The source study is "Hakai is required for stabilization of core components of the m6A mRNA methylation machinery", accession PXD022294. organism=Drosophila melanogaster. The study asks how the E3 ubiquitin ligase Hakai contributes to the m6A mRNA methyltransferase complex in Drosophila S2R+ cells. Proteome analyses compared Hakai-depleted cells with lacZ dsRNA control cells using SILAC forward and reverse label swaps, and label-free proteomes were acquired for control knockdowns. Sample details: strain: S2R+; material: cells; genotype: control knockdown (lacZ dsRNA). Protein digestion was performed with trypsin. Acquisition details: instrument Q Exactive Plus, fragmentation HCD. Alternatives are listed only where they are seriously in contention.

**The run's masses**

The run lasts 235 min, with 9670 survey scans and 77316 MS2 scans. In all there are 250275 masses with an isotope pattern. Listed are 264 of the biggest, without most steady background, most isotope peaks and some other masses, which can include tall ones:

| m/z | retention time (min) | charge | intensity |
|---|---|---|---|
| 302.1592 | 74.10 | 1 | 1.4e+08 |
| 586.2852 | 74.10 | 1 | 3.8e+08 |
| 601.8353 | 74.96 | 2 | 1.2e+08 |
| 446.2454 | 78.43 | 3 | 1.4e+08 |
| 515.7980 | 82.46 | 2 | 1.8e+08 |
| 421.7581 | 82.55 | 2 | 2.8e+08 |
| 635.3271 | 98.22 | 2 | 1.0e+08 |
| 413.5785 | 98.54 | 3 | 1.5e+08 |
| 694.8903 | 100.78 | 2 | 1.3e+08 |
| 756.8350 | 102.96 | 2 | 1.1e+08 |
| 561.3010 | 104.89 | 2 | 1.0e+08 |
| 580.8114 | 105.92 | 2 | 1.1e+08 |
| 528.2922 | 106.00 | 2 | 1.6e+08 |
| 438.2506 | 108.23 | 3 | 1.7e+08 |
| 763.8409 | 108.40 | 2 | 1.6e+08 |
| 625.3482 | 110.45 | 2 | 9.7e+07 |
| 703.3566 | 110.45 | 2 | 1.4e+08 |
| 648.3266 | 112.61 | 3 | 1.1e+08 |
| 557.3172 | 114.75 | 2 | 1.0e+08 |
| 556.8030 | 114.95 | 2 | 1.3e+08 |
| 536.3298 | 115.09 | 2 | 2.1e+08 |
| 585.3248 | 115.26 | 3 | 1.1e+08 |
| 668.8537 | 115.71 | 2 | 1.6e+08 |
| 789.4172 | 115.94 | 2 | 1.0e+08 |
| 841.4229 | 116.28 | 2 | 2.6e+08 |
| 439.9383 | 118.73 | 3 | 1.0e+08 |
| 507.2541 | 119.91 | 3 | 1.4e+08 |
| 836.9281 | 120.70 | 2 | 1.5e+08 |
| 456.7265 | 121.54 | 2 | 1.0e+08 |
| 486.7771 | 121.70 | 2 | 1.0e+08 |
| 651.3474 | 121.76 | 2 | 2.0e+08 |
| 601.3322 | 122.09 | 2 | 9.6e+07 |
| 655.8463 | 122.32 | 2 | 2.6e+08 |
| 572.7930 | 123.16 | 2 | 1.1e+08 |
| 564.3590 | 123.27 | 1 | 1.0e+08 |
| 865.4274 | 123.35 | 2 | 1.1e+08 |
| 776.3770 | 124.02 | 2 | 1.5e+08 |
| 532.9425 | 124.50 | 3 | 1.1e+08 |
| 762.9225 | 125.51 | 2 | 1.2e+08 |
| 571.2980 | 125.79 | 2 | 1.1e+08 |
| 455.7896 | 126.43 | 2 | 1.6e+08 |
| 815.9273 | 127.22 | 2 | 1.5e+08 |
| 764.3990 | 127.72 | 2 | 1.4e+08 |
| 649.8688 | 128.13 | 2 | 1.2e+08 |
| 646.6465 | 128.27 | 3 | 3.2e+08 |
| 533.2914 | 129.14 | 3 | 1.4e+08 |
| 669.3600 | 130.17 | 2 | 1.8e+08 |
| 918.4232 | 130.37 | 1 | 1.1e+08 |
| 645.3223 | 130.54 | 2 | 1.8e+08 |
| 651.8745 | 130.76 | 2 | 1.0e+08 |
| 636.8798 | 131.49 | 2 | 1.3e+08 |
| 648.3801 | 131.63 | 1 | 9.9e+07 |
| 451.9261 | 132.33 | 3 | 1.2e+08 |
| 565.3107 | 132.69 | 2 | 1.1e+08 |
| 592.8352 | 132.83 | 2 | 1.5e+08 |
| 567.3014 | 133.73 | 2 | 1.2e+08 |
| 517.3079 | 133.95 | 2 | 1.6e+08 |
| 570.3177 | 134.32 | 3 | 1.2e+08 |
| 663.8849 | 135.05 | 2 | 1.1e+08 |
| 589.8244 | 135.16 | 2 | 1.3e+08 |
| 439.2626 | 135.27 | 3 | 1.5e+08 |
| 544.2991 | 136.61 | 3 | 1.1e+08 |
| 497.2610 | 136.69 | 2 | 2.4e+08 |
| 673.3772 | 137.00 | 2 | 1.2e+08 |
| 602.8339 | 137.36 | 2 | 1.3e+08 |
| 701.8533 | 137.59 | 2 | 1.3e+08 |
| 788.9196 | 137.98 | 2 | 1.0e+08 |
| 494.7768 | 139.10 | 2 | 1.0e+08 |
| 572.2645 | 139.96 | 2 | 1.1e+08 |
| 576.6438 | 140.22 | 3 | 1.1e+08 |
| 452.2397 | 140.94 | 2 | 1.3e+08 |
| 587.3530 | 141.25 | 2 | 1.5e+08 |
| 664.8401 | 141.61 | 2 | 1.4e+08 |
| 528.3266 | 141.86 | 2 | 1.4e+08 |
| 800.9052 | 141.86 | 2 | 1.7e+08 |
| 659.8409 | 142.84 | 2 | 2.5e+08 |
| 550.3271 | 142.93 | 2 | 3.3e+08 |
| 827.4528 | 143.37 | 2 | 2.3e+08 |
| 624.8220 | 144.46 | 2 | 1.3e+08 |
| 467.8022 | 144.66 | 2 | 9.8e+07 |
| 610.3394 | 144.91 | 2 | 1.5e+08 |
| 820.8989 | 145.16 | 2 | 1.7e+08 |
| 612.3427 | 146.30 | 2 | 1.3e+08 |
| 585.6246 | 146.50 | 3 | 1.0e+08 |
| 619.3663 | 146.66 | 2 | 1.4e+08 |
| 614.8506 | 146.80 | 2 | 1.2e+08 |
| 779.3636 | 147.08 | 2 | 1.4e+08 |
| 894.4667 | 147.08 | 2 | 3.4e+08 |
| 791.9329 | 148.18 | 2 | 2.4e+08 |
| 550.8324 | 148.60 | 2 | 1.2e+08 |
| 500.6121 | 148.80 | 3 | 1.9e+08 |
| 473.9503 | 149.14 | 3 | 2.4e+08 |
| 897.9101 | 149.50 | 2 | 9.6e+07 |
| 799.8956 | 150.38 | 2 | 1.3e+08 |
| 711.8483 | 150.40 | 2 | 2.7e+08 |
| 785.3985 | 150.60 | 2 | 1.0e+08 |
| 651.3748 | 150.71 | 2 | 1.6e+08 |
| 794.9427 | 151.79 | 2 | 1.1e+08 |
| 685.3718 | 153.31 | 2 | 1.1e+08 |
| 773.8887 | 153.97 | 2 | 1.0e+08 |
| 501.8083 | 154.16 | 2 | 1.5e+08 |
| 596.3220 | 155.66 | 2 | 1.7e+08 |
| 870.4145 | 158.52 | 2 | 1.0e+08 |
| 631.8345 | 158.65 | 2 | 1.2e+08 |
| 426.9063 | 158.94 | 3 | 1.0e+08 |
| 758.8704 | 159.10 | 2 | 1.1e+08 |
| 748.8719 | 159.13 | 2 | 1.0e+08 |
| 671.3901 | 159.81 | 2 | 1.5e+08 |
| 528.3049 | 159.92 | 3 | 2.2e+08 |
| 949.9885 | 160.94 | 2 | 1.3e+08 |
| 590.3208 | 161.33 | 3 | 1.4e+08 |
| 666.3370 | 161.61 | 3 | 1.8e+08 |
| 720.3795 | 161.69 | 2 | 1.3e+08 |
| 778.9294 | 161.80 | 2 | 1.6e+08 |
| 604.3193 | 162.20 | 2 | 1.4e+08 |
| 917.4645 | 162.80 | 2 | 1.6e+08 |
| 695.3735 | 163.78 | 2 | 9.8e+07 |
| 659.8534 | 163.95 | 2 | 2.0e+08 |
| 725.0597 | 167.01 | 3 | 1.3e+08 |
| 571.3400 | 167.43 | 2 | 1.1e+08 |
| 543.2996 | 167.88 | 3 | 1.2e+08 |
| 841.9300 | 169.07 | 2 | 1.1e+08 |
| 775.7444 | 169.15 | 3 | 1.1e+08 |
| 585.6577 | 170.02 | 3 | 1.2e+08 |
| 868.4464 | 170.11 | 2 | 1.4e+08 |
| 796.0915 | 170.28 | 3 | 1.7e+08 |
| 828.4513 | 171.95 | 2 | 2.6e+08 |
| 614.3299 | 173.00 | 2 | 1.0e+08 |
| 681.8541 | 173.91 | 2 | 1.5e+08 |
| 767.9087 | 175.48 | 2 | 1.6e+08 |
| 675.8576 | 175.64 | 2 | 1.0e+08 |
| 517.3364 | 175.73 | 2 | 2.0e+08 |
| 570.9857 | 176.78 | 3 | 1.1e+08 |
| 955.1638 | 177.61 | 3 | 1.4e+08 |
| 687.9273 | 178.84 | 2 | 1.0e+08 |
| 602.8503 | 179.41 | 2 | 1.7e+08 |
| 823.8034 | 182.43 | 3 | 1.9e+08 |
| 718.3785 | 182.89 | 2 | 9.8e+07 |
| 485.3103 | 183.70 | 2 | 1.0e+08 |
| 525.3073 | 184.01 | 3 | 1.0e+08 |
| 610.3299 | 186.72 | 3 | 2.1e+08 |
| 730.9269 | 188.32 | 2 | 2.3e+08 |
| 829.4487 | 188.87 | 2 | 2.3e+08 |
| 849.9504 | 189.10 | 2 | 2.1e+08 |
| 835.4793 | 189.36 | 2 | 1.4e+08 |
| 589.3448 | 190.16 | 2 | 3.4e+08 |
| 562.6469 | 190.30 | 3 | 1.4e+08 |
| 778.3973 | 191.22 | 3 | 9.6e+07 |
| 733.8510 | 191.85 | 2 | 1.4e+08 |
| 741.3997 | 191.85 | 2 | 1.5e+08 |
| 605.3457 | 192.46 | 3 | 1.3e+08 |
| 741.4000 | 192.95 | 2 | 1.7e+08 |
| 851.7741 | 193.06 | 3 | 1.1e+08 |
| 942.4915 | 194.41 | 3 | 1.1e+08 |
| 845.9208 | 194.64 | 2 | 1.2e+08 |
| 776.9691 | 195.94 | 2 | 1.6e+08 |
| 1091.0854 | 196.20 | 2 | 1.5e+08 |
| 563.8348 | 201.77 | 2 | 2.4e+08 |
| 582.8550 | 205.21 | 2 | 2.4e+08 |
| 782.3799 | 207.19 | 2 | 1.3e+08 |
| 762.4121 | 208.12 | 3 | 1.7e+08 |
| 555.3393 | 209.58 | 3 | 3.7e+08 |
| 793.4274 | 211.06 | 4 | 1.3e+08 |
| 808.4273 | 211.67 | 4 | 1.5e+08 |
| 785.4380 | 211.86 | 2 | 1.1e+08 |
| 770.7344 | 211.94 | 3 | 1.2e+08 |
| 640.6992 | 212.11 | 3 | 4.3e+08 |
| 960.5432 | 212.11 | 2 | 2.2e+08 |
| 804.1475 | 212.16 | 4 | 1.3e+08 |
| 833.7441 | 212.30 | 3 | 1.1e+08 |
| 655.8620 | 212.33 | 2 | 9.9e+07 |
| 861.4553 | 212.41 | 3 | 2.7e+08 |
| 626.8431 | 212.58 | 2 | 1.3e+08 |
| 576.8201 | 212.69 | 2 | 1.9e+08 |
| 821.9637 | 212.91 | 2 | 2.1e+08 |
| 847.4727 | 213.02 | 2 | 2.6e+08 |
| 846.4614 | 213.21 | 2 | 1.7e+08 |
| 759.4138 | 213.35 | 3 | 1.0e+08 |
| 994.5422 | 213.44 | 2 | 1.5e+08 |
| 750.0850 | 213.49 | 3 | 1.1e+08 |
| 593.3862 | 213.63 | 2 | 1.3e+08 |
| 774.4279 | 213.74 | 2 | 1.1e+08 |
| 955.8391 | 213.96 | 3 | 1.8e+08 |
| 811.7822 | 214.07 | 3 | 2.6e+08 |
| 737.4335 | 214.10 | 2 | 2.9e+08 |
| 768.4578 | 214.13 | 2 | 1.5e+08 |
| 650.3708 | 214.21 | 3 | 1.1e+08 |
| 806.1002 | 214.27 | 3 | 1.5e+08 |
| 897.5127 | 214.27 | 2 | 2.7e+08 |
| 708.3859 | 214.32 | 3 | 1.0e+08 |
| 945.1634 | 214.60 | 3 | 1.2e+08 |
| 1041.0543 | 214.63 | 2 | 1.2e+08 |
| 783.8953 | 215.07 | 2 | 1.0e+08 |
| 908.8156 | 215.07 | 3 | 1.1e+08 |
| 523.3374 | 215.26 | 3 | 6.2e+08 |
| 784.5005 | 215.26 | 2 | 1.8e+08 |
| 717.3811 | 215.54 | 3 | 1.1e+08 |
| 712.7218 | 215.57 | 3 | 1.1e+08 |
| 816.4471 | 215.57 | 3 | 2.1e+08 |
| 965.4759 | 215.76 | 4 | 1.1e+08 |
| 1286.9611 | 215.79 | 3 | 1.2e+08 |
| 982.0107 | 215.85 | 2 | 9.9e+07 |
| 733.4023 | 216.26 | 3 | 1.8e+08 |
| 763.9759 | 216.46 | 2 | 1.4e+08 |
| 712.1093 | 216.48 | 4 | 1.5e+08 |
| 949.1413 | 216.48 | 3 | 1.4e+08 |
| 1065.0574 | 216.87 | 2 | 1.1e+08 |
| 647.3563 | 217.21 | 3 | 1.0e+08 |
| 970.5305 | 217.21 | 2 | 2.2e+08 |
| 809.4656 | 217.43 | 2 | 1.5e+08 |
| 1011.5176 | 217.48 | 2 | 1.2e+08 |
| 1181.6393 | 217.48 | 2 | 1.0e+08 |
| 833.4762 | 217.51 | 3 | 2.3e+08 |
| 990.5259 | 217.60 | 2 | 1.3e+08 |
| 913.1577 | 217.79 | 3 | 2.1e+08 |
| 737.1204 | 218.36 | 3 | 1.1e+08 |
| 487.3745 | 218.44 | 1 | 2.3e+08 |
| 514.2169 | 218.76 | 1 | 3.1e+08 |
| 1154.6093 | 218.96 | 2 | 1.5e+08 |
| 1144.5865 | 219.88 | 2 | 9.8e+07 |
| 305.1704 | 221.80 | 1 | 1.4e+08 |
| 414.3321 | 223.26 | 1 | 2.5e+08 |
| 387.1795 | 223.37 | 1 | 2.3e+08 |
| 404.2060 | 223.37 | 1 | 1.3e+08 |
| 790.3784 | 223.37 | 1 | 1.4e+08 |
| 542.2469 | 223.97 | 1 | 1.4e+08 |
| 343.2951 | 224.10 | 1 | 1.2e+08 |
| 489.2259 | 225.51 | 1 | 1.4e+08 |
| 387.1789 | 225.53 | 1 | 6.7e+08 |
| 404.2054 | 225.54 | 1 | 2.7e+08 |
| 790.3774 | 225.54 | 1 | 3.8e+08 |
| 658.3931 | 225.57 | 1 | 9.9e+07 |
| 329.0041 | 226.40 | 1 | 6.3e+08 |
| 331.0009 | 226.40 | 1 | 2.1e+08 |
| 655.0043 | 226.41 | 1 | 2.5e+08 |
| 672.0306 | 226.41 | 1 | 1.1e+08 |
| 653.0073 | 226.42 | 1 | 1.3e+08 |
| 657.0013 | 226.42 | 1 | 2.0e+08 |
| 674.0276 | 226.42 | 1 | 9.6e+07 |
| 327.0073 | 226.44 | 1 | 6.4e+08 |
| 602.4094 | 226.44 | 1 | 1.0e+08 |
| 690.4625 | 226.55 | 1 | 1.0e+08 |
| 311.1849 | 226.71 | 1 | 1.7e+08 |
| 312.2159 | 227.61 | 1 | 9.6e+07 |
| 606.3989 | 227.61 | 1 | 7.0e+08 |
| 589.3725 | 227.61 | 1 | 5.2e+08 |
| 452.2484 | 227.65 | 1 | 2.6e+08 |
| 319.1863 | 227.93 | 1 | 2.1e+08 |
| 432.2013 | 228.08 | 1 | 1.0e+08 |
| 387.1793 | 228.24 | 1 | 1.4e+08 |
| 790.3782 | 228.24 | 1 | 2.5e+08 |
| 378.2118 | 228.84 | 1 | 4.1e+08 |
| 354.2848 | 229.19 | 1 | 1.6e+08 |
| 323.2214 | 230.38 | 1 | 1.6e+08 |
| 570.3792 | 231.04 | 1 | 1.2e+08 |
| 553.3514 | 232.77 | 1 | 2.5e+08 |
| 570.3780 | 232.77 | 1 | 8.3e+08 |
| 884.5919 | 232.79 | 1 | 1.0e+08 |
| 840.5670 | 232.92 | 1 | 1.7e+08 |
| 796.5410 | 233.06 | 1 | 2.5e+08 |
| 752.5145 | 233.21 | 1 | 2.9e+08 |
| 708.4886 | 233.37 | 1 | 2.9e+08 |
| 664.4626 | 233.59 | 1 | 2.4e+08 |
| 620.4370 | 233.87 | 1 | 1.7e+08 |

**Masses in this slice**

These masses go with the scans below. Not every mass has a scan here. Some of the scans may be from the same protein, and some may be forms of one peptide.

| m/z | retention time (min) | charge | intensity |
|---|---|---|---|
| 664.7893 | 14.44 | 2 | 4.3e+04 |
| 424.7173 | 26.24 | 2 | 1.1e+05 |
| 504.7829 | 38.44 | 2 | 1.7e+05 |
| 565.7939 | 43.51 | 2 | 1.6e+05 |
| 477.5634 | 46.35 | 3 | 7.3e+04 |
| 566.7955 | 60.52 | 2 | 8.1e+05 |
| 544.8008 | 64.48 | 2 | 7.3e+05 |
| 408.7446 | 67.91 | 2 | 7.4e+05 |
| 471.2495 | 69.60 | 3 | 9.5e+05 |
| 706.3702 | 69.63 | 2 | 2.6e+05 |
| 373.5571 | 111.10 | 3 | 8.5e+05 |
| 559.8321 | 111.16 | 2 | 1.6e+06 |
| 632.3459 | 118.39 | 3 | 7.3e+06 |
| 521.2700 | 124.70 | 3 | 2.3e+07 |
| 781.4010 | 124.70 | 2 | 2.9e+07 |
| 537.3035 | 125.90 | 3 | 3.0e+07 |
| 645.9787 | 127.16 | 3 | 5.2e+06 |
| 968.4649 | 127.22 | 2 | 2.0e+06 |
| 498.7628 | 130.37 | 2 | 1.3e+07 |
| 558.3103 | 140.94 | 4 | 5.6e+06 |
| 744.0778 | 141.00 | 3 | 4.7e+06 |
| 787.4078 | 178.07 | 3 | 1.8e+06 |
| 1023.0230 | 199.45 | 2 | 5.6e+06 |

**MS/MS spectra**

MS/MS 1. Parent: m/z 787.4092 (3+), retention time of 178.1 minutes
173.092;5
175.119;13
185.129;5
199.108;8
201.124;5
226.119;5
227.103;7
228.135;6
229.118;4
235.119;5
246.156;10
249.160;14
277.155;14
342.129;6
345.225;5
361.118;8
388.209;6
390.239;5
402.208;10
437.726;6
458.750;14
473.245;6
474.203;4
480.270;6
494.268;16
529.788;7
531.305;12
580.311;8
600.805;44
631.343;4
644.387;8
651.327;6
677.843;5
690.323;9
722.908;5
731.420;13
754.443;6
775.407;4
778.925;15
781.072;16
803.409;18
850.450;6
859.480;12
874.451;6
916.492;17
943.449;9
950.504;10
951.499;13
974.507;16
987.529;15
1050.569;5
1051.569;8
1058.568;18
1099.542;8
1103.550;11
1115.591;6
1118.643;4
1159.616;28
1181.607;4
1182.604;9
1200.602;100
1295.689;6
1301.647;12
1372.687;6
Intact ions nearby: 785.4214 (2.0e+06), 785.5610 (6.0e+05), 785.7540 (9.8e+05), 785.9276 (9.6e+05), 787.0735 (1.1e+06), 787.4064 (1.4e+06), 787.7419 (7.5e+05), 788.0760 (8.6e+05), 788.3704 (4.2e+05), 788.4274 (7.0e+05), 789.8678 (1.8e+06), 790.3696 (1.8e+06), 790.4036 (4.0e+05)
Ion assignments: internal AT 173.092; y1 175.119; internal LA 185.129; internal TP 199.108; internal SL 201.124; internal PE 227.103; y2 246.156; internal PED 342.129; y3 345.225; b7^2 402.208; b8^2 458.750; b9^2 494.268; b10^2 529.788; y4 531.305; b11^2 580.311; y10^2 600.805; y5 644.387; y11^2 651.327; y12-H2O^2 677.843; b6 690.323; y6 731.420; precursor-H2O^3 781.072; b7 803.409; y7 859.480; b8 916.492; y8 974.507; b9 987.529; b10 1058.568; y9 1103.550; b11 1159.616; y10 1200.602; y11 1301.647; y12 1372.687
Best hit: SARDM[+15.9949]LLLAATPEDQSLWVAR selected as M+1 (99%)

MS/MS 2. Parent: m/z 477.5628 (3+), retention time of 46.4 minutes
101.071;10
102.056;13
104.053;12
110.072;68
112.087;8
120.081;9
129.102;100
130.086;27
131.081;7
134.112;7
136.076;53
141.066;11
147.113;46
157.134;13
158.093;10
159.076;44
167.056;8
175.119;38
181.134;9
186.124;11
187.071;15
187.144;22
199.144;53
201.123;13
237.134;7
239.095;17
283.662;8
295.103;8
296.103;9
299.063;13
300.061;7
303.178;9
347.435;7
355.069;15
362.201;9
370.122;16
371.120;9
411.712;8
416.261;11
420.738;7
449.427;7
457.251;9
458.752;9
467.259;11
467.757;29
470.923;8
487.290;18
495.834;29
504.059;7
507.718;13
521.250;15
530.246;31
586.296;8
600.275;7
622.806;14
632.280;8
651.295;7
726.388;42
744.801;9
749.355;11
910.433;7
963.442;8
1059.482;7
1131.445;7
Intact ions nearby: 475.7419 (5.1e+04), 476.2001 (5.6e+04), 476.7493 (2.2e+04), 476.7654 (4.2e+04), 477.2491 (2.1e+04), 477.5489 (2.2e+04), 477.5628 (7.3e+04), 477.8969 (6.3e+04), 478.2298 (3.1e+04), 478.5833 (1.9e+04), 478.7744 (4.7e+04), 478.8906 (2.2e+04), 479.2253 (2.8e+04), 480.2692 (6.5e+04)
Ion assignments: nothing assigned
Best hit: not identified

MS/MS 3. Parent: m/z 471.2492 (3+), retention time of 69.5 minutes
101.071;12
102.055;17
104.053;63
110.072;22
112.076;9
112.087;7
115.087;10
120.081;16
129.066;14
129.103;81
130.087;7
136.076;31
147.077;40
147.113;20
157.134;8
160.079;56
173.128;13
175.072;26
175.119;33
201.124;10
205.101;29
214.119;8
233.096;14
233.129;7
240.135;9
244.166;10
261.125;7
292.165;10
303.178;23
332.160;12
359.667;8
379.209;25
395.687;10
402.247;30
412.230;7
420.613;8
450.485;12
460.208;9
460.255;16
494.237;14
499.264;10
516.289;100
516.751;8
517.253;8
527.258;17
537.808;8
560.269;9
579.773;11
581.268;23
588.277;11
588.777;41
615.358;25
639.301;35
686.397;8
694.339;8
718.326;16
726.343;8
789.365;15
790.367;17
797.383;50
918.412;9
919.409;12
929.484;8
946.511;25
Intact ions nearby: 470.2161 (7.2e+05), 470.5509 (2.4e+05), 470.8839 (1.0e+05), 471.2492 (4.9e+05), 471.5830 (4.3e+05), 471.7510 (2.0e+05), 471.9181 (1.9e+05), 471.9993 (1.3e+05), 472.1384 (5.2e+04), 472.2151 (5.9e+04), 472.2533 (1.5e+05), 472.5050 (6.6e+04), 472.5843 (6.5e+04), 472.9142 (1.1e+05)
Ion assignments: imm. Q 101.071; imm. R-NH3 112.087; imm. Y 136.076; a2 147.077; b2 175.072; y1 175.119; y2 303.178; internal PYA 332.160; y3 402.247; internal KPYA 460.255; y4-NH3 499.264; y4 516.289; y9^2 537.808; y5 615.358; y6 686.397; b6 726.343; b7 797.383; y8-NH3 929.484; y8 946.511
Best hit: SSYKPYAVNVQR (99%)

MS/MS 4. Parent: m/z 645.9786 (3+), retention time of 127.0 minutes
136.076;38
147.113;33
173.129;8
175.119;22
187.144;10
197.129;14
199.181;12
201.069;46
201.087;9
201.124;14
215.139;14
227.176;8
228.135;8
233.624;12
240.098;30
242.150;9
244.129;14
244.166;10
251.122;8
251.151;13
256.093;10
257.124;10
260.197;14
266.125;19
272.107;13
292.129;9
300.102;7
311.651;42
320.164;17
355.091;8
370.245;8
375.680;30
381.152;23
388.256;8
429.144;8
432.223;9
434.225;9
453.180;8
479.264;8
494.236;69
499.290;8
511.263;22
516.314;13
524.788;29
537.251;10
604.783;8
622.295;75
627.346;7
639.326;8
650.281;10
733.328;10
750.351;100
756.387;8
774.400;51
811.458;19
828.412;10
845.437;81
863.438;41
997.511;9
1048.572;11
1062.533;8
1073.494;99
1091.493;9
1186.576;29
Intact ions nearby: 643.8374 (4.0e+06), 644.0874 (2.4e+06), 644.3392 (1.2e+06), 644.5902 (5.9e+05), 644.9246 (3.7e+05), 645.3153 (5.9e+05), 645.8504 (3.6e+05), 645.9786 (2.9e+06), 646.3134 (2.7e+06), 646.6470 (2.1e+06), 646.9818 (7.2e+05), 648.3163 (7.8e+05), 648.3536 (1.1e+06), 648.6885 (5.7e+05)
Ion assignments: y1 147.113; internal AE 201.087; internal LQ 242.150; internal QQ 257.124; y2 260.197; b2 266.125; internal C[+125.0477]A-CO 272.107; internal C[+125.0477]A 300.102; b5^2 311.651; y3-H2O 370.245; b6^2 375.680; b3 381.152; y3 388.256; internal C[+125.0477]AE 429.144; b7^2 432.223; b4 494.236; y4-NH3 499.290; y4 516.314; y8^2 537.251; b5 622.295; y5-H2O 627.346; b6-NH3 733.328; b6 750.351; y6-H2O 756.387; y6 774.400; y7-NH3 828.412; y7 845.437; b7 863.438; y8 1073.494; b8 1091.493; y9 1186.576
Best hit: HQDLQQLC[+125.0477]AEEQQLK (99%)

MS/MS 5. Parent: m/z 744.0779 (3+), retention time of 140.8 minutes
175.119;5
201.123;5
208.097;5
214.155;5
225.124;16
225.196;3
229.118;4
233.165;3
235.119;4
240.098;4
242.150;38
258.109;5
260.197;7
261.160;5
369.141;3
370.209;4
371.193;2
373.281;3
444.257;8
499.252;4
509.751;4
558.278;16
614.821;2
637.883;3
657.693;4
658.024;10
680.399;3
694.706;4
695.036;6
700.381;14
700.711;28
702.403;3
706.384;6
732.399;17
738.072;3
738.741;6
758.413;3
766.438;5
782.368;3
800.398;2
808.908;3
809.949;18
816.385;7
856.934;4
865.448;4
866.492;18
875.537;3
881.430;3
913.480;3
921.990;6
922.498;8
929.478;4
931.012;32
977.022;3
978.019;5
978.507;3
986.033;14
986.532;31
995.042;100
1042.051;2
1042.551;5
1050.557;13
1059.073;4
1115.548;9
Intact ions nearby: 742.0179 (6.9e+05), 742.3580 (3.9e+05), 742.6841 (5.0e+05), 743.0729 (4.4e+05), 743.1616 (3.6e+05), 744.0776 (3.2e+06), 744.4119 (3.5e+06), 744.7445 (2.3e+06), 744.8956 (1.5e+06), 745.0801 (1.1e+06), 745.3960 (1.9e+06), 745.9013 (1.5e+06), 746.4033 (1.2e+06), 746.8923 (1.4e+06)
Ion assignments: internal LS 201.123; a2 214.155; b2-NH3 225.124; internal QE-H2O 240.098; b2 242.150; internal QE 258.109; y2 260.197; b3 370.209; internal QEL 371.193; y3 373.281; b4 499.252; y10^2 637.883; y11^2 702.403; y17^3 706.384; precursor-H2O^3 738.072; y12^2 766.438; b13-NH3^2 800.398; b13^2 808.908; y13^2 809.949; y14^2 866.492; y7 875.537; y15-NH3^2 922.498; b15^2 929.478; y15^2 931.012; b16-H2O^2 977.022; y16-NH3^2 986.532; y16^2 995.042; y17-NH3^2 1050.557; y17^2 1059.073
Best hit: LQQELSQERDKFNQLLLK (99%)

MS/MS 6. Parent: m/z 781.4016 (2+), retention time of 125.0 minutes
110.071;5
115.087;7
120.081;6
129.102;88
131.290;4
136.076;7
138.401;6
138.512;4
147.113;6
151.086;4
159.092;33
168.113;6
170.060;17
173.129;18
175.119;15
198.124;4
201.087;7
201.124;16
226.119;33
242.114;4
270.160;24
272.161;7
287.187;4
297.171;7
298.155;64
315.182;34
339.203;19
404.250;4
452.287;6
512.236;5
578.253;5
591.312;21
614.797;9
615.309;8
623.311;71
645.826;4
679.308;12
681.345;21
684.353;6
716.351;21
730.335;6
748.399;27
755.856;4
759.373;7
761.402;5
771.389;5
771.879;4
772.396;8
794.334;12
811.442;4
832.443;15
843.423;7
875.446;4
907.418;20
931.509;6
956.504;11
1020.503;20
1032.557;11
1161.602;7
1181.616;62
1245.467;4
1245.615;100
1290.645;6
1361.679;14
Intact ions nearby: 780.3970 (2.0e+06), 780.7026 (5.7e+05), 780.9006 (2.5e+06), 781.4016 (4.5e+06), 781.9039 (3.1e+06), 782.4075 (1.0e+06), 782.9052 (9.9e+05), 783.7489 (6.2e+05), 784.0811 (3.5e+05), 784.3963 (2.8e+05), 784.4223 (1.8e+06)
Ion assignments: y1-H2O 129.102; y1 147.113; a2 173.129; b2 201.124; b3 272.161; y3 404.250; b5-H2O 512.236; y11^2 645.826; y12^2 681.345; y6 761.402; precursor-H2O^2 772.396; y7 832.443; y8 931.509; y9 1032.557; y10 1161.602; y11 1290.645; y12 1361.679
Best hit: SIAEETVADLEKEK (99%)
Likely interfering peptide: KWPQLIDEM[+15.9949]VER, charge 2, m/z 780.40; its peaks: y1 175.119; b2 315.182; y5 679.308; y6 794.334; y7 907.418; y8 1020.503; y10 1245.615

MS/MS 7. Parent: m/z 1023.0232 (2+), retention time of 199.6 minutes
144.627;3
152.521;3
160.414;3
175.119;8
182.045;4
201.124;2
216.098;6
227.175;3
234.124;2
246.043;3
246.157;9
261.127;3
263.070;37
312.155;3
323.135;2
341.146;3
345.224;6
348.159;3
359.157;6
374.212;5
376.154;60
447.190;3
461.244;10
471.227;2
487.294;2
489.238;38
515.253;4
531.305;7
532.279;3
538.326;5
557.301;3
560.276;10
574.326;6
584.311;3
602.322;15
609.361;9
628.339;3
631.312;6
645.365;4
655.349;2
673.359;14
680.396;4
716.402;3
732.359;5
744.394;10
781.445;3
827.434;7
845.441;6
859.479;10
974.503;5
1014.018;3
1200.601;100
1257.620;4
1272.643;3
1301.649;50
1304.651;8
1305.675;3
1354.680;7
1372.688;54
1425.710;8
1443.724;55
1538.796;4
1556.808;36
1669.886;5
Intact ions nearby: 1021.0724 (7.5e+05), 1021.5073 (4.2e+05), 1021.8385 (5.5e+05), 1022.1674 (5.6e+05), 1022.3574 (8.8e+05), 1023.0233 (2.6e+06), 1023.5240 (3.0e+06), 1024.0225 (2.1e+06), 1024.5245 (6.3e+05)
Ion assignments: y1 175.119; internal SL 201.124; internal QS 216.098; internal LL 227.175; y2 246.157; internal M[+15.9949]L 261.127; b2 263.070; b3-CH4SO 312.155; y3 345.224; a3 348.159; internal M[+15.9949]LL 374.212; b3 376.154; a4 461.244; b4-H2O 471.227; internal M[+15.9949]LLL 487.294; b4 489.238; y4 531.305; b5-CH4SO 538.326; a5 574.326; b5-H2O 584.311; b5 602.322; b6-CH4SO 609.361; a6 645.365; b6-H2O 655.349; b6 673.359; b7-CH4SO 680.396; a7 716.402; b7 744.394; b8-CH4SO 781.445; b8-H2O 827.434; b8 845.441; y7 859.479; y8 974.503; precursor-H2O^2 1014.018; y10 1200.601; y11 1301.649; y12-H2O 1354.680; y12 1372.688; y13-H2O 1425.710; y13 1443.724; y14-H2O 1538.796; y14 1556.808; y15 1669.886
Best hit: DM[+15.9949]LLLAATPEDQSLWVAR (99%)

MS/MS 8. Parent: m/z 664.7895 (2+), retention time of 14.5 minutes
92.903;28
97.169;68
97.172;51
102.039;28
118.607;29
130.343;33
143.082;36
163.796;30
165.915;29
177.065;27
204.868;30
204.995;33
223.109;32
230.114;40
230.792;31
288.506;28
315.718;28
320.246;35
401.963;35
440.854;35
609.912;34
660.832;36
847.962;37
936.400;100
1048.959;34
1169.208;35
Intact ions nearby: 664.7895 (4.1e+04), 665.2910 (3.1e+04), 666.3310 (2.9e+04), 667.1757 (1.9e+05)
Ion assignments: b2 143.082; b3 230.114; y9 936.400
Best hit: AASYNNNSTDGSK (75%)

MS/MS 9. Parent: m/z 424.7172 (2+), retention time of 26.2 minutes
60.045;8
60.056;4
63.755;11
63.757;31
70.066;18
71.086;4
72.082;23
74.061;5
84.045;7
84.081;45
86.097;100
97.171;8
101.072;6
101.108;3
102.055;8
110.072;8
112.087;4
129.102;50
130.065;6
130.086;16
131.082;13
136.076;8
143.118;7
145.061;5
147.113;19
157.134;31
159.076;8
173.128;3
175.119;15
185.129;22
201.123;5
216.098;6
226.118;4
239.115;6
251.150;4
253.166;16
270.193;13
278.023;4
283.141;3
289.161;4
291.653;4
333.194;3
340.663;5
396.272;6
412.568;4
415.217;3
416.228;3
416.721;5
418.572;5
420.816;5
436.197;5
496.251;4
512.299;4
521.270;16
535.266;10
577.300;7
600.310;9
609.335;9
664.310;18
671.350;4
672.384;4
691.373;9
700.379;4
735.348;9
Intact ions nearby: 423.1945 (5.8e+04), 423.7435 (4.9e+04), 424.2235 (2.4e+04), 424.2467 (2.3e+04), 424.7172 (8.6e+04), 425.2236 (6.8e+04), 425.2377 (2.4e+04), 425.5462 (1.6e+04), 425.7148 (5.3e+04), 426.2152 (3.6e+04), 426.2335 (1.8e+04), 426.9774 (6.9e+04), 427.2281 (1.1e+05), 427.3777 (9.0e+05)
Ion assignments: imm. V 72.082; imm. E-H2O 84.045; imm. L/I 86.097; imm. E 102.055; imm. R-NH3 112.087; a2 157.134; y1 175.119; b2 185.129; y2 289.161; y3 436.197; y4 535.266; y5-CH4SO 600.310; y5 664.310; y6-CH4SO 671.350; y6 735.348
Best hit: LAEVM[+15.9949]NR (99%)

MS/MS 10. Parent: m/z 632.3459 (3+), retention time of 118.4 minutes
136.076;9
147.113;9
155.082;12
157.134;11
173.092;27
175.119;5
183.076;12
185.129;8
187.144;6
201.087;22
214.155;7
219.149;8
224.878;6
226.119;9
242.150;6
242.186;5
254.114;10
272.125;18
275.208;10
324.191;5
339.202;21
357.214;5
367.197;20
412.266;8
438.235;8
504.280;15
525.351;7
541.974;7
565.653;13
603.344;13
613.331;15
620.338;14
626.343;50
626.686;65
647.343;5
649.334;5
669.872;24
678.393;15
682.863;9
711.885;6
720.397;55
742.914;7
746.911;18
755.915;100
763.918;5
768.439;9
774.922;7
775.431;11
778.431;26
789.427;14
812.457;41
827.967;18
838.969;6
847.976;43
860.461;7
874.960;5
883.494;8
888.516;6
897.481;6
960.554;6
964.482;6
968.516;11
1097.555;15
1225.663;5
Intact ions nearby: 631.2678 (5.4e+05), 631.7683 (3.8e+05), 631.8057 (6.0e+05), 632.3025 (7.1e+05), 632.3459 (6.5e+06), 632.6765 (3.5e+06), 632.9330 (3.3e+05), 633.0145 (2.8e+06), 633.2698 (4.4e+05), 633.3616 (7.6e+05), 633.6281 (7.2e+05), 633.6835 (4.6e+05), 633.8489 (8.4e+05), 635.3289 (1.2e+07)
Ion assignments: y1 147.113; internal AL-CO 157.134; a2 173.092; b2-H2O 183.076; internal AL 185.129; b2 201.087; internal LK 242.186; b3-H2O 254.114; b3 272.125; y2 275.208; internal ALAT 357.214; b4-H2O 367.197; y3 412.266; b5-H2O 438.235; y4 525.351; y14^3 541.974; y15^3 565.653; y10^2 613.331; precursor-H2O^3 626.343; y11^2 669.872; y12-NH3^2 711.885; y12^2 720.397; y13-H2O^2 746.911; y13^2 755.915; y6 768.439; y14^2 812.457; y15-H2O^2 838.969; y15^2 847.976; b16^2 874.960; y16^2 883.494; y7 897.481; y8 968.516; y9 1097.555; y10 1225.663
Best hit: EAALATLKEAENELHKK (99%)

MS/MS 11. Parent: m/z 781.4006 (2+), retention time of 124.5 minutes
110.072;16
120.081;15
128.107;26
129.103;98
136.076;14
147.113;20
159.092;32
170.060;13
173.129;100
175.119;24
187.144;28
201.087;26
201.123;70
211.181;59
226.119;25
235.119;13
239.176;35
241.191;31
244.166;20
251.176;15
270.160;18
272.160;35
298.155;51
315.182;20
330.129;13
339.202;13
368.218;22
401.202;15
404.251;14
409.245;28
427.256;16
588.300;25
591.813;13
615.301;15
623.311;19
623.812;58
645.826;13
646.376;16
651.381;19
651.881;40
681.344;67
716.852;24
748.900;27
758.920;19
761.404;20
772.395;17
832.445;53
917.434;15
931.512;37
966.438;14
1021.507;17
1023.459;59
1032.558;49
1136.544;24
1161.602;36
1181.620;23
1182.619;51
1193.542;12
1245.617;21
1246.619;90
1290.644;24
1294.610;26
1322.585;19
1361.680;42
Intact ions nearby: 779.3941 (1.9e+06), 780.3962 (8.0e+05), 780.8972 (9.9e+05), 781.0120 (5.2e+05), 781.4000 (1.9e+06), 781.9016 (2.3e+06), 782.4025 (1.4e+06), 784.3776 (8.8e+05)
The same precursor as scan 6 and at about the same time. The peaks in common include scan 6's y7, y8, y9, y10, y11, y11^2, y12 and y12^2.
Ion assignments: y1-H2O 129.103; y1 147.113; a2 173.129; b2 201.123; a3 244.166; b3 272.160; internal AEE 330.129; b4 401.202; y3 404.251; y11^2 645.826; y5 646.376; y12^2 681.344; y6 761.404; precursor-H2O^2 772.395; y7 832.445; y8 931.512; y9 1032.558; y10 1161.602; y11 1290.644; y12 1361.680
Best hit: SIAEETVADLEKEK (99%)

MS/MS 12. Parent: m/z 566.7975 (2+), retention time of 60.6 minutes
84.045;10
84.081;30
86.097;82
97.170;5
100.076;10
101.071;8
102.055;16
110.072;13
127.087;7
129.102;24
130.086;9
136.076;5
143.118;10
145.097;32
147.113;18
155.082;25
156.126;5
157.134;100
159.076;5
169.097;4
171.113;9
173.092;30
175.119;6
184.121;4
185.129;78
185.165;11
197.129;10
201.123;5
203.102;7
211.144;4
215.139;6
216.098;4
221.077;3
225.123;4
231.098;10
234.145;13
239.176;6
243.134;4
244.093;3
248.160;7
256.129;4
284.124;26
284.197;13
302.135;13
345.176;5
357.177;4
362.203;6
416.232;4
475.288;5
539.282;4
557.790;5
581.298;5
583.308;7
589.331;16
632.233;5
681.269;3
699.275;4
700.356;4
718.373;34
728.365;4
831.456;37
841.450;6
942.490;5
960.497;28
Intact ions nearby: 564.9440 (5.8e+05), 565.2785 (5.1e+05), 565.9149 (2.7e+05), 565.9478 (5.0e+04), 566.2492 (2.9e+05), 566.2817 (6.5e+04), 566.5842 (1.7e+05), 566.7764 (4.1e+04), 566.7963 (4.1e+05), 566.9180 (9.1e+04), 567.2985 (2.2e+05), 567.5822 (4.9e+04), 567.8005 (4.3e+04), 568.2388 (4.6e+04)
Ion assignments: imm. E-H2O 84.045; imm. K-NH3 84.081; imm. L/I 86.097; imm. Q 101.071; imm. E 102.055; y1-H2O 129.102; y1-NH3 130.086; a2 145.097; y1 147.113; b2-H2O 155.082; b2 173.092; internal TE-CO 203.102; internal EI-CO 215.139; internal QS 216.098; internal EI-H2O 225.123; internal TE 231.098; y2 234.145; internal EI 243.134; internal EN 244.093; b3-H2O 284.124; b3 302.135; y3-NH3 345.176; internal IEN 357.177; y3 362.203; y7^2 416.232; y4 475.288; precursor-H2O^2 557.790; y5 589.331; y6-H2O 700.356; y6 718.373; y7 831.456; y8-H2O 942.490; y8 960.497
Best hit: ATEIENLQSK (99%)

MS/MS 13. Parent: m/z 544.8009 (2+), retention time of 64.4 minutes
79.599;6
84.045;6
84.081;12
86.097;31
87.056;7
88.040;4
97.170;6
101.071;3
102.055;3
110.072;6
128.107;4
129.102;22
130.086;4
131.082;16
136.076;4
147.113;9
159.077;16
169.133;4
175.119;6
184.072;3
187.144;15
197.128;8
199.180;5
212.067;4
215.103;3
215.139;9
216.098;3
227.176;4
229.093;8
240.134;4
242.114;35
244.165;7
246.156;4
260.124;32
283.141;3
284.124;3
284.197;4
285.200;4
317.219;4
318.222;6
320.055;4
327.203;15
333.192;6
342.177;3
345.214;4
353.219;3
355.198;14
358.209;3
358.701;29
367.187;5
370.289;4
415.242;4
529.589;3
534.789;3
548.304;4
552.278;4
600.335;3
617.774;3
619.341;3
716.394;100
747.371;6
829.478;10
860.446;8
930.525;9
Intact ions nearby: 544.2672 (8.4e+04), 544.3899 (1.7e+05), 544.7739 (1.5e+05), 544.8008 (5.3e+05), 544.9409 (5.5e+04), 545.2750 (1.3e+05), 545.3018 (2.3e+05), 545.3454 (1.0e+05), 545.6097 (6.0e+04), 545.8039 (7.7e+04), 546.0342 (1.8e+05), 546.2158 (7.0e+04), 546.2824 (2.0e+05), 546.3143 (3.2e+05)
Ion assignments: imm. K-NH3 84.081; imm. L/I 86.097; imm. N 87.056; y1-H2O 129.102; y1-NH3 130.086; a2 131.082; y1 147.113; b2 159.077; internal TL-CO 187.144; internal TL-H2O 197.128; internal TL 215.139; b3-H2O 242.114; b3 260.124; internal PAN 283.141; b4-H2O 355.198; y7^2 358.701; y8^2 415.242; y5 548.304; y6 619.341; y7 716.394; y8 829.478; y9 930.525
Best hit: SATLPANSSLK (99%)

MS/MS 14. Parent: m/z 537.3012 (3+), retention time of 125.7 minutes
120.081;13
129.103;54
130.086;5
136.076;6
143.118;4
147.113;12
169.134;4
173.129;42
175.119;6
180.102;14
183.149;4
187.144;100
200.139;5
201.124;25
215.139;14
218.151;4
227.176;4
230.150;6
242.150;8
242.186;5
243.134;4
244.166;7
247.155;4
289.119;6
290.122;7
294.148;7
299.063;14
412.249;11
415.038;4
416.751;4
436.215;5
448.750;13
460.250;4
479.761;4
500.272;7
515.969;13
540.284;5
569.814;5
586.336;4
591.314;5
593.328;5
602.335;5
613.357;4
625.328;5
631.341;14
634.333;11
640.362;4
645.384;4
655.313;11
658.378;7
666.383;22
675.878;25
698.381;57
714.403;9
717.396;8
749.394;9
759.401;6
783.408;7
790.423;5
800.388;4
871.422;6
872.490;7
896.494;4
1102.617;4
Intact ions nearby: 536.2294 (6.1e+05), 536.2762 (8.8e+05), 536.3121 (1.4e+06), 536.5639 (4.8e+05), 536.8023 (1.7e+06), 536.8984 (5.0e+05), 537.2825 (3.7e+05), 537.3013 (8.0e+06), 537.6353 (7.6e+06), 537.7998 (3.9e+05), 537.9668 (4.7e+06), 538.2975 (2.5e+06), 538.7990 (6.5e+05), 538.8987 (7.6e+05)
Ion assignments: imm. F 120.081; y1-H2O 129.103; y1-NH3 130.086; y1 147.113; a2 187.144; b2 215.139; y2-CH4SO 230.150; y2 294.148; y7-CH4SO^2 416.751; y7^2 448.750; internal KELE 500.272; precursor-CH4SO^3 515.969; y4 540.284; y9^2 569.814; y5-CH4SO 591.314; y10-CH4SO^2 602.335; y10-H2O^2 625.328; y10^2 634.333; y5 655.313; y11-CH4SO^2 666.383; y11^2 698.381; b6 714.403; y6 783.408; y7 896.494
Best hit: TIKELELKDFVM[+15.9949]K (99%)

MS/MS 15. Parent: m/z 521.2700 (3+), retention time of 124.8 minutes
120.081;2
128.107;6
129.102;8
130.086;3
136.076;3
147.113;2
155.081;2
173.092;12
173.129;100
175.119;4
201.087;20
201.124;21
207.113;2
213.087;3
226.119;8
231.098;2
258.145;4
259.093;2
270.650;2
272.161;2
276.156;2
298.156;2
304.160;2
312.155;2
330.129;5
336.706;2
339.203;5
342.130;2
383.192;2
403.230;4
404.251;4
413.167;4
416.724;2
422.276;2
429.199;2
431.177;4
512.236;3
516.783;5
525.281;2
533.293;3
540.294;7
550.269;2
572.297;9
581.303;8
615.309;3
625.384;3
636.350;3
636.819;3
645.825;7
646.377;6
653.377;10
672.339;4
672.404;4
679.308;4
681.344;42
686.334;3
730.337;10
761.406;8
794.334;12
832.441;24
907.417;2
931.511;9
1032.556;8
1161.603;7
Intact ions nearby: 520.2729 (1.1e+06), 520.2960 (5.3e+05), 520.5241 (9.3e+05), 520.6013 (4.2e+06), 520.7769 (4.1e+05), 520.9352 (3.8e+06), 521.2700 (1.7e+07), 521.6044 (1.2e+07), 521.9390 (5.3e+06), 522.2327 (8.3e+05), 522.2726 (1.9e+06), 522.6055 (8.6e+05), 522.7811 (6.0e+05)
The same neutral mass as scan 6, in a different charge state and at about the same time. Shared peaks include that scan's y3, y6, y7, y8, y9, y10, y11^2 and y12^2.
Ion assignments: y1-H2O 129.102; y1-NH3 130.086; y1 147.113; internal AE-CO 173.092; a2 173.129; internal AE 201.087; b2 201.124; internal ET-H2O 213.087; internal ET 231.098; y2-H2O 258.145; internal EE 259.093; b3 272.161; y2 276.156; internal AEE 330.129; b4-H2O 383.192; y3 404.251; y7^2 416.724; internal ADLE 429.199; internal AEET 431.177; b5-H2O 512.236; y9^2 516.783; y4 533.293; y10-H2O^2 572.297; y10^2 581.303; y11-H2O^2 636.819; y11^2 645.825; y5 646.377; y12-H2O^2 672.339; y12^2 681.344; y6 761.406; y7 832.441; y8 931.511; y9 1032.556; y10 1161.603
Best hit: SIAEETVADLEKEK (99%)
Likely interfering peptide: KWPQLIDEM[+15.9949]VER, charge 3, m/z 520.60; its peaks: y1 175.119; y2 304.160; y3 403.230; b4 540.294; y4 550.269; b5 653.377; y5 679.308; y6 794.334; y7 907.417

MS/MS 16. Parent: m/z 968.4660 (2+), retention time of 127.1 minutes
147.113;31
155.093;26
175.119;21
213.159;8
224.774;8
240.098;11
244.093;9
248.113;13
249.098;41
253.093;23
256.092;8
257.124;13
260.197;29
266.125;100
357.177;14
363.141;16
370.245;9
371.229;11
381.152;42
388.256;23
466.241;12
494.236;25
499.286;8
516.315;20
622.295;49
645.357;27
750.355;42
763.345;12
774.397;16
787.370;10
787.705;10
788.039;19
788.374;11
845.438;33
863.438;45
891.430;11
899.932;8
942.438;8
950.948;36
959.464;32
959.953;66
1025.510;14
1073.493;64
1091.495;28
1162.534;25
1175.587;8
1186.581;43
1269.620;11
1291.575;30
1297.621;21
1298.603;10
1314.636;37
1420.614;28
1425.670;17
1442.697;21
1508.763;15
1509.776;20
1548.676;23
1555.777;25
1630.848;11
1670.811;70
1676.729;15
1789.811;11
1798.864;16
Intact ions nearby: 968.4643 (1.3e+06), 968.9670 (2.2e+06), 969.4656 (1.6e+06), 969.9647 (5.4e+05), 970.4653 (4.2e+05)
The same neutral mass as scan 4, in a different charge state and at about the same time. Recurring here: scan 4's y1, y2, y3, y4, y6, y7, y8 and y9.
Ion assignments: y1 147.113; internal QD 244.093; b2-H2O 248.113; b2-NH3 249.098; internal QQ 257.124; y2 260.197; b2 266.125; internal QDL 357.177; b3-H2O 363.141; y3-H2O 370.245; y3-NH3 371.229; b3 381.152; y3 388.256; a4 466.241; b4 494.236; y4-NH3 499.286; y4 516.315; b5 622.295; y5 645.357; b6 750.355; y6 774.397; y7 845.438; b7 863.438; y14-NH3^2 891.430; y14^2 899.932; precursor-H2O^2 959.464; precursor-NH3^2 959.953; y8 1073.493; b8 1091.495; b9 1162.534; y9 1186.581; b10 1291.575; y10-NH3 1297.621; y10 1314.636; b11 1420.614; y11-NH3 1425.670; y11 1442.697; b12 1548.676; y12 1555.777; y13 1670.811; b13 1676.729; b14 1789.811; y14 1798.864
Best hit: HQDLQQLC[+125.0477]AEEQQLK (99%)

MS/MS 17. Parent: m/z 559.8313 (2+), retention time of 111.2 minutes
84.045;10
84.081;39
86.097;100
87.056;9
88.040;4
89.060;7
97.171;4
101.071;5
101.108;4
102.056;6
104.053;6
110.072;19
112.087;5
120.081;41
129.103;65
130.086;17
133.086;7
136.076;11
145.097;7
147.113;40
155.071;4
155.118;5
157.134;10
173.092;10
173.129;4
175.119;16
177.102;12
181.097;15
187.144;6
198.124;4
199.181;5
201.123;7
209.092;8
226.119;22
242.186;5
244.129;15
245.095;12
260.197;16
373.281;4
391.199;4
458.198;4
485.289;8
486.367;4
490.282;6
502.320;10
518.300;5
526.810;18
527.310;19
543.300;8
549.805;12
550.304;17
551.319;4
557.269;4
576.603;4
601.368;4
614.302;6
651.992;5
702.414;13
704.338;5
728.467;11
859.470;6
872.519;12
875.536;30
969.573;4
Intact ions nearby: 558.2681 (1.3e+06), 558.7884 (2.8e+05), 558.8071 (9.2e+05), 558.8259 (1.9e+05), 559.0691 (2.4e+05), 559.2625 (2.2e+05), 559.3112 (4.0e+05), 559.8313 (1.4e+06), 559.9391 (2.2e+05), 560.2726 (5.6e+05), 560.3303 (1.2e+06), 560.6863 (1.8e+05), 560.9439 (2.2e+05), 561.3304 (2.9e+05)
Relative to scan 5, this peptide measures about 1111.56 Da lighter. Shared peaks include scan 5's y2, y3 and y7.
Ion assignments: imm. Q-NH3 84.045; imm. K-NH3 84.081; imm. L/I 86.097; imm. N 87.056; a1 88.040; imm. Q 101.071; imm. K 101.108; imm. F 120.081; y1-H2O 129.103; y1-NH3 130.086; y1 147.113; b2-H2O 226.119; y2-H2O 242.186; b2 244.129; y2 260.197; y3 373.281; b3 391.199; y4 486.367; y8^2 502.320; precursor-NH3^2 551.319; y6 728.467; b7 859.470; y7 875.536
Best hit: DKFNQLLLK (98%)

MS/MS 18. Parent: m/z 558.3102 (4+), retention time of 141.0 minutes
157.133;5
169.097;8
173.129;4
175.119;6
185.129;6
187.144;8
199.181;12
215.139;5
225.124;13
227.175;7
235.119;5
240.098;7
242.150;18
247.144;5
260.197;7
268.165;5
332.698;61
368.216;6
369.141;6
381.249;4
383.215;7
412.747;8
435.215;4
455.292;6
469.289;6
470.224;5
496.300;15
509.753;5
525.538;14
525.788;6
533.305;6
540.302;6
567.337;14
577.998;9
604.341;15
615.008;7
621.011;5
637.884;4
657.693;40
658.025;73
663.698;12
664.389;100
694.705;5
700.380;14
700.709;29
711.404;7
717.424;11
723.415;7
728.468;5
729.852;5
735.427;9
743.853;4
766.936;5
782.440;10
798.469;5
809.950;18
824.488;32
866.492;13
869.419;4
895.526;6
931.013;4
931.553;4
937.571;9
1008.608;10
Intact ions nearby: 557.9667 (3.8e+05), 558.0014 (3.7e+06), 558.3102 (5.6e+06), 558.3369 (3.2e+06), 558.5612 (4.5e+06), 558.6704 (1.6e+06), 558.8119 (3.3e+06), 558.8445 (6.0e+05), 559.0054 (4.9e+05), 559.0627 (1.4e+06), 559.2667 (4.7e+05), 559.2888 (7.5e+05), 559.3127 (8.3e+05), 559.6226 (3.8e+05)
Same neutral mass as scan 5, at another charge and at about the same time. Shared peaks include scan 5's b2, y2, y10^2, y13^2, y14^2 and y15^2.
Ion assignments: y3^2 187.144; b2-NH3 225.124; b2 242.150; y2 260.197; y13^3 540.302; y14^3 577.998; y15^3 621.011; y10^2 637.884; y16^3 663.698; y6 728.468; y13^2 809.950; y14^2 866.492; y15^2 931.013
Best hit: LQQELSQERDKFNQLLLK (90%)
Likely interfering peptide: LIKPSIGDLAPALAHR, charge 3, m/z 558.00; its peaks: y1 175.119; b2 227.175; y3 383.215; y4 496.300; y5 567.337; y6 664.389; y7 735.427; b8 824.488; b9 937.571; b10 1008.608

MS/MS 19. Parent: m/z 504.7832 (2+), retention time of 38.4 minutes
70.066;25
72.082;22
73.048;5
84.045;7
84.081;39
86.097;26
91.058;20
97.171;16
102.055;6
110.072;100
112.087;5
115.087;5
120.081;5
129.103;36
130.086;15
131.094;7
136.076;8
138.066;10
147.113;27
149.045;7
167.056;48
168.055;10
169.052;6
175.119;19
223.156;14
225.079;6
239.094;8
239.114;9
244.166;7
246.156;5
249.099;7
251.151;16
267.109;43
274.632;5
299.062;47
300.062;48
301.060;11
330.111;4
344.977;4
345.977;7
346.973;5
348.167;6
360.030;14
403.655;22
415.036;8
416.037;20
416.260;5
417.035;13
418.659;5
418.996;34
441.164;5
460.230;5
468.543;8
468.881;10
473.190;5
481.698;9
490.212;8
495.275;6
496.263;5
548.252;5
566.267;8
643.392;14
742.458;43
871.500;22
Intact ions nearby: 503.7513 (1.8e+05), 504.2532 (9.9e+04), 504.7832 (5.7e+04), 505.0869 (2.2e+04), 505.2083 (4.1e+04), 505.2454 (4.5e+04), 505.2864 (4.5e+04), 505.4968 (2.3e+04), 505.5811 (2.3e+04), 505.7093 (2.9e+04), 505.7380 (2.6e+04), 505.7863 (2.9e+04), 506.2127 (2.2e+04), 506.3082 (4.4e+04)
Ion assignments: imm. V 72.082; imm. Q-NH3 84.045; imm. H 110.072; imm. R-NH3 112.087; y1 175.119; a2 239.114; y2 246.156; b2-H2O 249.099; b2 267.109; b3-H2O 348.167; y4 416.260; y6 643.392; y7 742.458; y8 871.500
Best hit: HQ[+0.9840]VQVAVAR (99%)

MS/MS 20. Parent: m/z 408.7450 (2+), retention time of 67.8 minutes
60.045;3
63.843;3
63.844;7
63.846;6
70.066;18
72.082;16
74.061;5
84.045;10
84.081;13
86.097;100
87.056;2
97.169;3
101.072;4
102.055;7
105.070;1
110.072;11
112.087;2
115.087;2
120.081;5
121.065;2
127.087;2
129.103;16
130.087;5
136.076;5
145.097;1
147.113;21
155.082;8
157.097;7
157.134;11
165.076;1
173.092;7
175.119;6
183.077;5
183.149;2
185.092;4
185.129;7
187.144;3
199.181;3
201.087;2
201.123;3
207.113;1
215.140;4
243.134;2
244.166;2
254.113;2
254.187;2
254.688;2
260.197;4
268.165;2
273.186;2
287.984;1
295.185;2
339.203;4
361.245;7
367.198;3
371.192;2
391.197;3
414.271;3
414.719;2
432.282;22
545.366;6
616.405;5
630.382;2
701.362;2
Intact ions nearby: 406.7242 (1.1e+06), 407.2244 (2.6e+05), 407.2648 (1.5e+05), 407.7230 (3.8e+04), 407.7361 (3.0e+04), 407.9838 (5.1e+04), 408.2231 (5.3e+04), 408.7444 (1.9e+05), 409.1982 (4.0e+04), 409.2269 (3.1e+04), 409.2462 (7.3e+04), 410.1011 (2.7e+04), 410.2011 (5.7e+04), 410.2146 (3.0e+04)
Against scan 10, the neutral mass is about 1078.54 Da lighter. Recurring here: that scan's b2 and y1. Moved by the same mass, divided by the ion's charge: scan 10's y14^2 to 273.186 (y5^2 here).
Ion assignments: imm. T 74.061; imm. E-H2O 84.045; imm. K-NH3 84.081; imm. L/I 86.097; a1 102.055; y1-H2O 129.103; y1-NH3 130.087; y1 147.113; internal AL-CO 157.134; a2 173.092; b2-H2O 183.077; internal AL 185.129; internal TL-CO 187.144; b2 201.087; internal TL 215.140; b3-H2O 254.113; y2 260.197; y5^2 273.186; y3 361.245; b4-H2O 367.198; y4-H2O 414.271; y4 432.282; y5 545.366; y6 616.405
Best hit: EAALATLK (95%)

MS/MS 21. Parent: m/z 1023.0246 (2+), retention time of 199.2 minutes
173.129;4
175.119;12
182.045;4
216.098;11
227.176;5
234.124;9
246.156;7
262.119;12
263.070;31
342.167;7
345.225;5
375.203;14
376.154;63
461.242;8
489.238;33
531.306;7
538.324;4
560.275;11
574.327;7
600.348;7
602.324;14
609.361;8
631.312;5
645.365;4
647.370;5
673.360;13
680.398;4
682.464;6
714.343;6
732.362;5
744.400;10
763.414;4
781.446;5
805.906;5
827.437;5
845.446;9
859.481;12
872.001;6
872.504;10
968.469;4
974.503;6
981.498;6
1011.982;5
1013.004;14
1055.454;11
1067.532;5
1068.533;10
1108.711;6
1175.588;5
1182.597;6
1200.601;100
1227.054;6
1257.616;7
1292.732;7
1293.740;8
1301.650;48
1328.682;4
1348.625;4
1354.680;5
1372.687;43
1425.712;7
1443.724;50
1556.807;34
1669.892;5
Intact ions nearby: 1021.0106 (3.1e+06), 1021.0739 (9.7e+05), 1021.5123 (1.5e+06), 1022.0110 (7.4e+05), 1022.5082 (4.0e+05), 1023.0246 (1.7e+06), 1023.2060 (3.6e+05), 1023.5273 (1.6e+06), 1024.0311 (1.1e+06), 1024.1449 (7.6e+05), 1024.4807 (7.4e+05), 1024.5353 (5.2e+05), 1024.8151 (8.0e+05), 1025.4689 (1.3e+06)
The same precursor as scan 7 and at about the same time. The peaks in common include that scan's y7, y8, y10, y11, y12, y13, y14 and y15.
Ion assignments: y1 175.119; internal QS 216.098; internal LL 227.176; y2 246.156; b2 263.070; y3 345.225; b3 376.154; a4 461.242; b4 489.238; y4 531.306; b5-CH4SO 538.324; a5 574.327; b5 602.324; b6-CH4SO 609.361; a6 645.365; b6 673.360; b7-CH4SO 680.398; b7 744.400; b8-CH4SO 781.446; b8-H2O 827.437; b8 845.446; y7 859.481; y8 974.503; y10-H2O 1182.597; y10 1200.601; y11 1301.650; y12-H2O 1354.680; y12 1372.687; y13-H2O 1425.712; y13 1443.724; y14 1556.807; y15 1669.892
Best hit: DM[+15.9949]LLLAATPEDQSLWVAR (99%)

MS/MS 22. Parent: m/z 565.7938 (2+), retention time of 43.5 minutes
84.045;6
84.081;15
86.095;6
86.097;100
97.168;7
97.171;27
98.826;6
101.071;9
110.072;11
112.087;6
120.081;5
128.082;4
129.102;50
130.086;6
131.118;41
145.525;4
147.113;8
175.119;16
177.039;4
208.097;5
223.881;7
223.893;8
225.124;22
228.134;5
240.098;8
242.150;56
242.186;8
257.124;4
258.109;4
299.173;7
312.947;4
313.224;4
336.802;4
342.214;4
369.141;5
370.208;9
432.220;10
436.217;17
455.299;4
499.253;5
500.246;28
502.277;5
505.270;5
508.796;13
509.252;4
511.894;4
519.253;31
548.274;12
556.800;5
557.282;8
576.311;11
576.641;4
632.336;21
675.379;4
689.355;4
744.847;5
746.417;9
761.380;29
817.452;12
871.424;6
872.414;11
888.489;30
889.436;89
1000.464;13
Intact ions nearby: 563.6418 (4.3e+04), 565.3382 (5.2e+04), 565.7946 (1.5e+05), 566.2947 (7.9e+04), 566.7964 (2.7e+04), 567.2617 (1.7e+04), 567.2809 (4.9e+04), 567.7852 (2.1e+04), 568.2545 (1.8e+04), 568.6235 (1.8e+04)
Relative to scan 5, the neutral mass is about 1099.64 Da lighter. Shared peaks include that scan's b2, b3 and b4. Moved by the same mass, divided by the ion's charge: that scan's y17^2 to 509.252 (y8^2 here).
Ion assignments: imm. E-H2O 84.045; imm. L/I 86.097; imm. Q 101.071; imm. R-NH3 112.087; y1 175.119; b2-NH3 225.124; internal QE-H2O 240.098; b2 242.150; internal QQ 257.124; internal QE 258.109; a3 342.214; b3 370.208; y3 432.220; y7-H2O^2 436.217; b4 499.253; y8-H2O^2 500.246; y8^2 509.252; y4 519.253; precursor-NH3^2 557.282; y5 632.336; y6 761.380; y7-H2O 871.424; y7-NH3 872.414; y7 889.436; y8-NH3 1000.464
Best hit: LQQELSQER (99%)

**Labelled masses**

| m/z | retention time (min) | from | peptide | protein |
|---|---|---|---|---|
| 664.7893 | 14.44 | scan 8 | AASYNNNSTDGSK (uncertain) | Rok, if the peptide is right |
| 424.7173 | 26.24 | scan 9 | LAEVM[+15.9949]NR | Rok |
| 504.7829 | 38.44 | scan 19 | HQ[+0.9840]VQVAVAR | Rok |
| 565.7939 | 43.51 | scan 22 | LQQELSQER | Rok |
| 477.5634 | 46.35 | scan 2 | unknown | - |
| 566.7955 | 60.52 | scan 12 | ATEIENLQSK | Rok |
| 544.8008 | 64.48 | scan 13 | SATLPANSSLK | Rok |
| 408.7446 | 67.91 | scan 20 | EAALATLK | Rok |
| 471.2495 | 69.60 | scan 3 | SSYKPYAVNVQR | Rok |
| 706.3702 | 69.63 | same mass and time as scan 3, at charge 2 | SSYKPYAVNVQR | Rok |
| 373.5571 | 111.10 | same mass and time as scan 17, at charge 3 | DKFNQLLLK | Rok |
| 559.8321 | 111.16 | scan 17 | DKFNQLLLK | Rok |
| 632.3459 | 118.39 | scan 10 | EAALATLKEAENELHKK | Rok |
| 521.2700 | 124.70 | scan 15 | SIAEETVADLEKEK | Rok |
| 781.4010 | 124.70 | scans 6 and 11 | SIAEETVADLEKEK | Rok |
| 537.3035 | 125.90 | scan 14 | TIKELELKDFVM[+15.9949]K | Rok |
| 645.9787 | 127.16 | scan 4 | HQDLQQLC[+125.0477]AEEQQLK | Rok |
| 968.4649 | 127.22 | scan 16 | HQDLQQLC[+125.0477]AEEQQLK | Rok |
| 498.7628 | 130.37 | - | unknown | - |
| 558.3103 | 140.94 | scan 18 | LQQELSQERDKFNQLLLK | Rok |
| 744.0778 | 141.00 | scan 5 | LQQELSQERDKFNQLLLK | Rok |
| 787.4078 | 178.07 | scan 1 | SARDM[+15.9949]LLLAATPEDQSLWVAR selected as M+1 | Rok |
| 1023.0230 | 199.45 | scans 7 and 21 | DM[+15.9949]LLLAATPEDQSLWVAR | Rok |

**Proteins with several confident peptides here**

- Scans 1, 3, 4, 5, 6, 7, 9, 10, 11, 12, 13, 14, 15, 16, 17, 18, 19, 20, 21 and 22: 15 peptides of Rho-associated protein kinase (Rok, Q9U779). These scans cover residues 897-905, 914-940, 949-965, 1019-1025, 1053-1085, 1096-1105, 1315-1335 and 1368-1390 of its 1390 residues. Scan 8 may belong here too.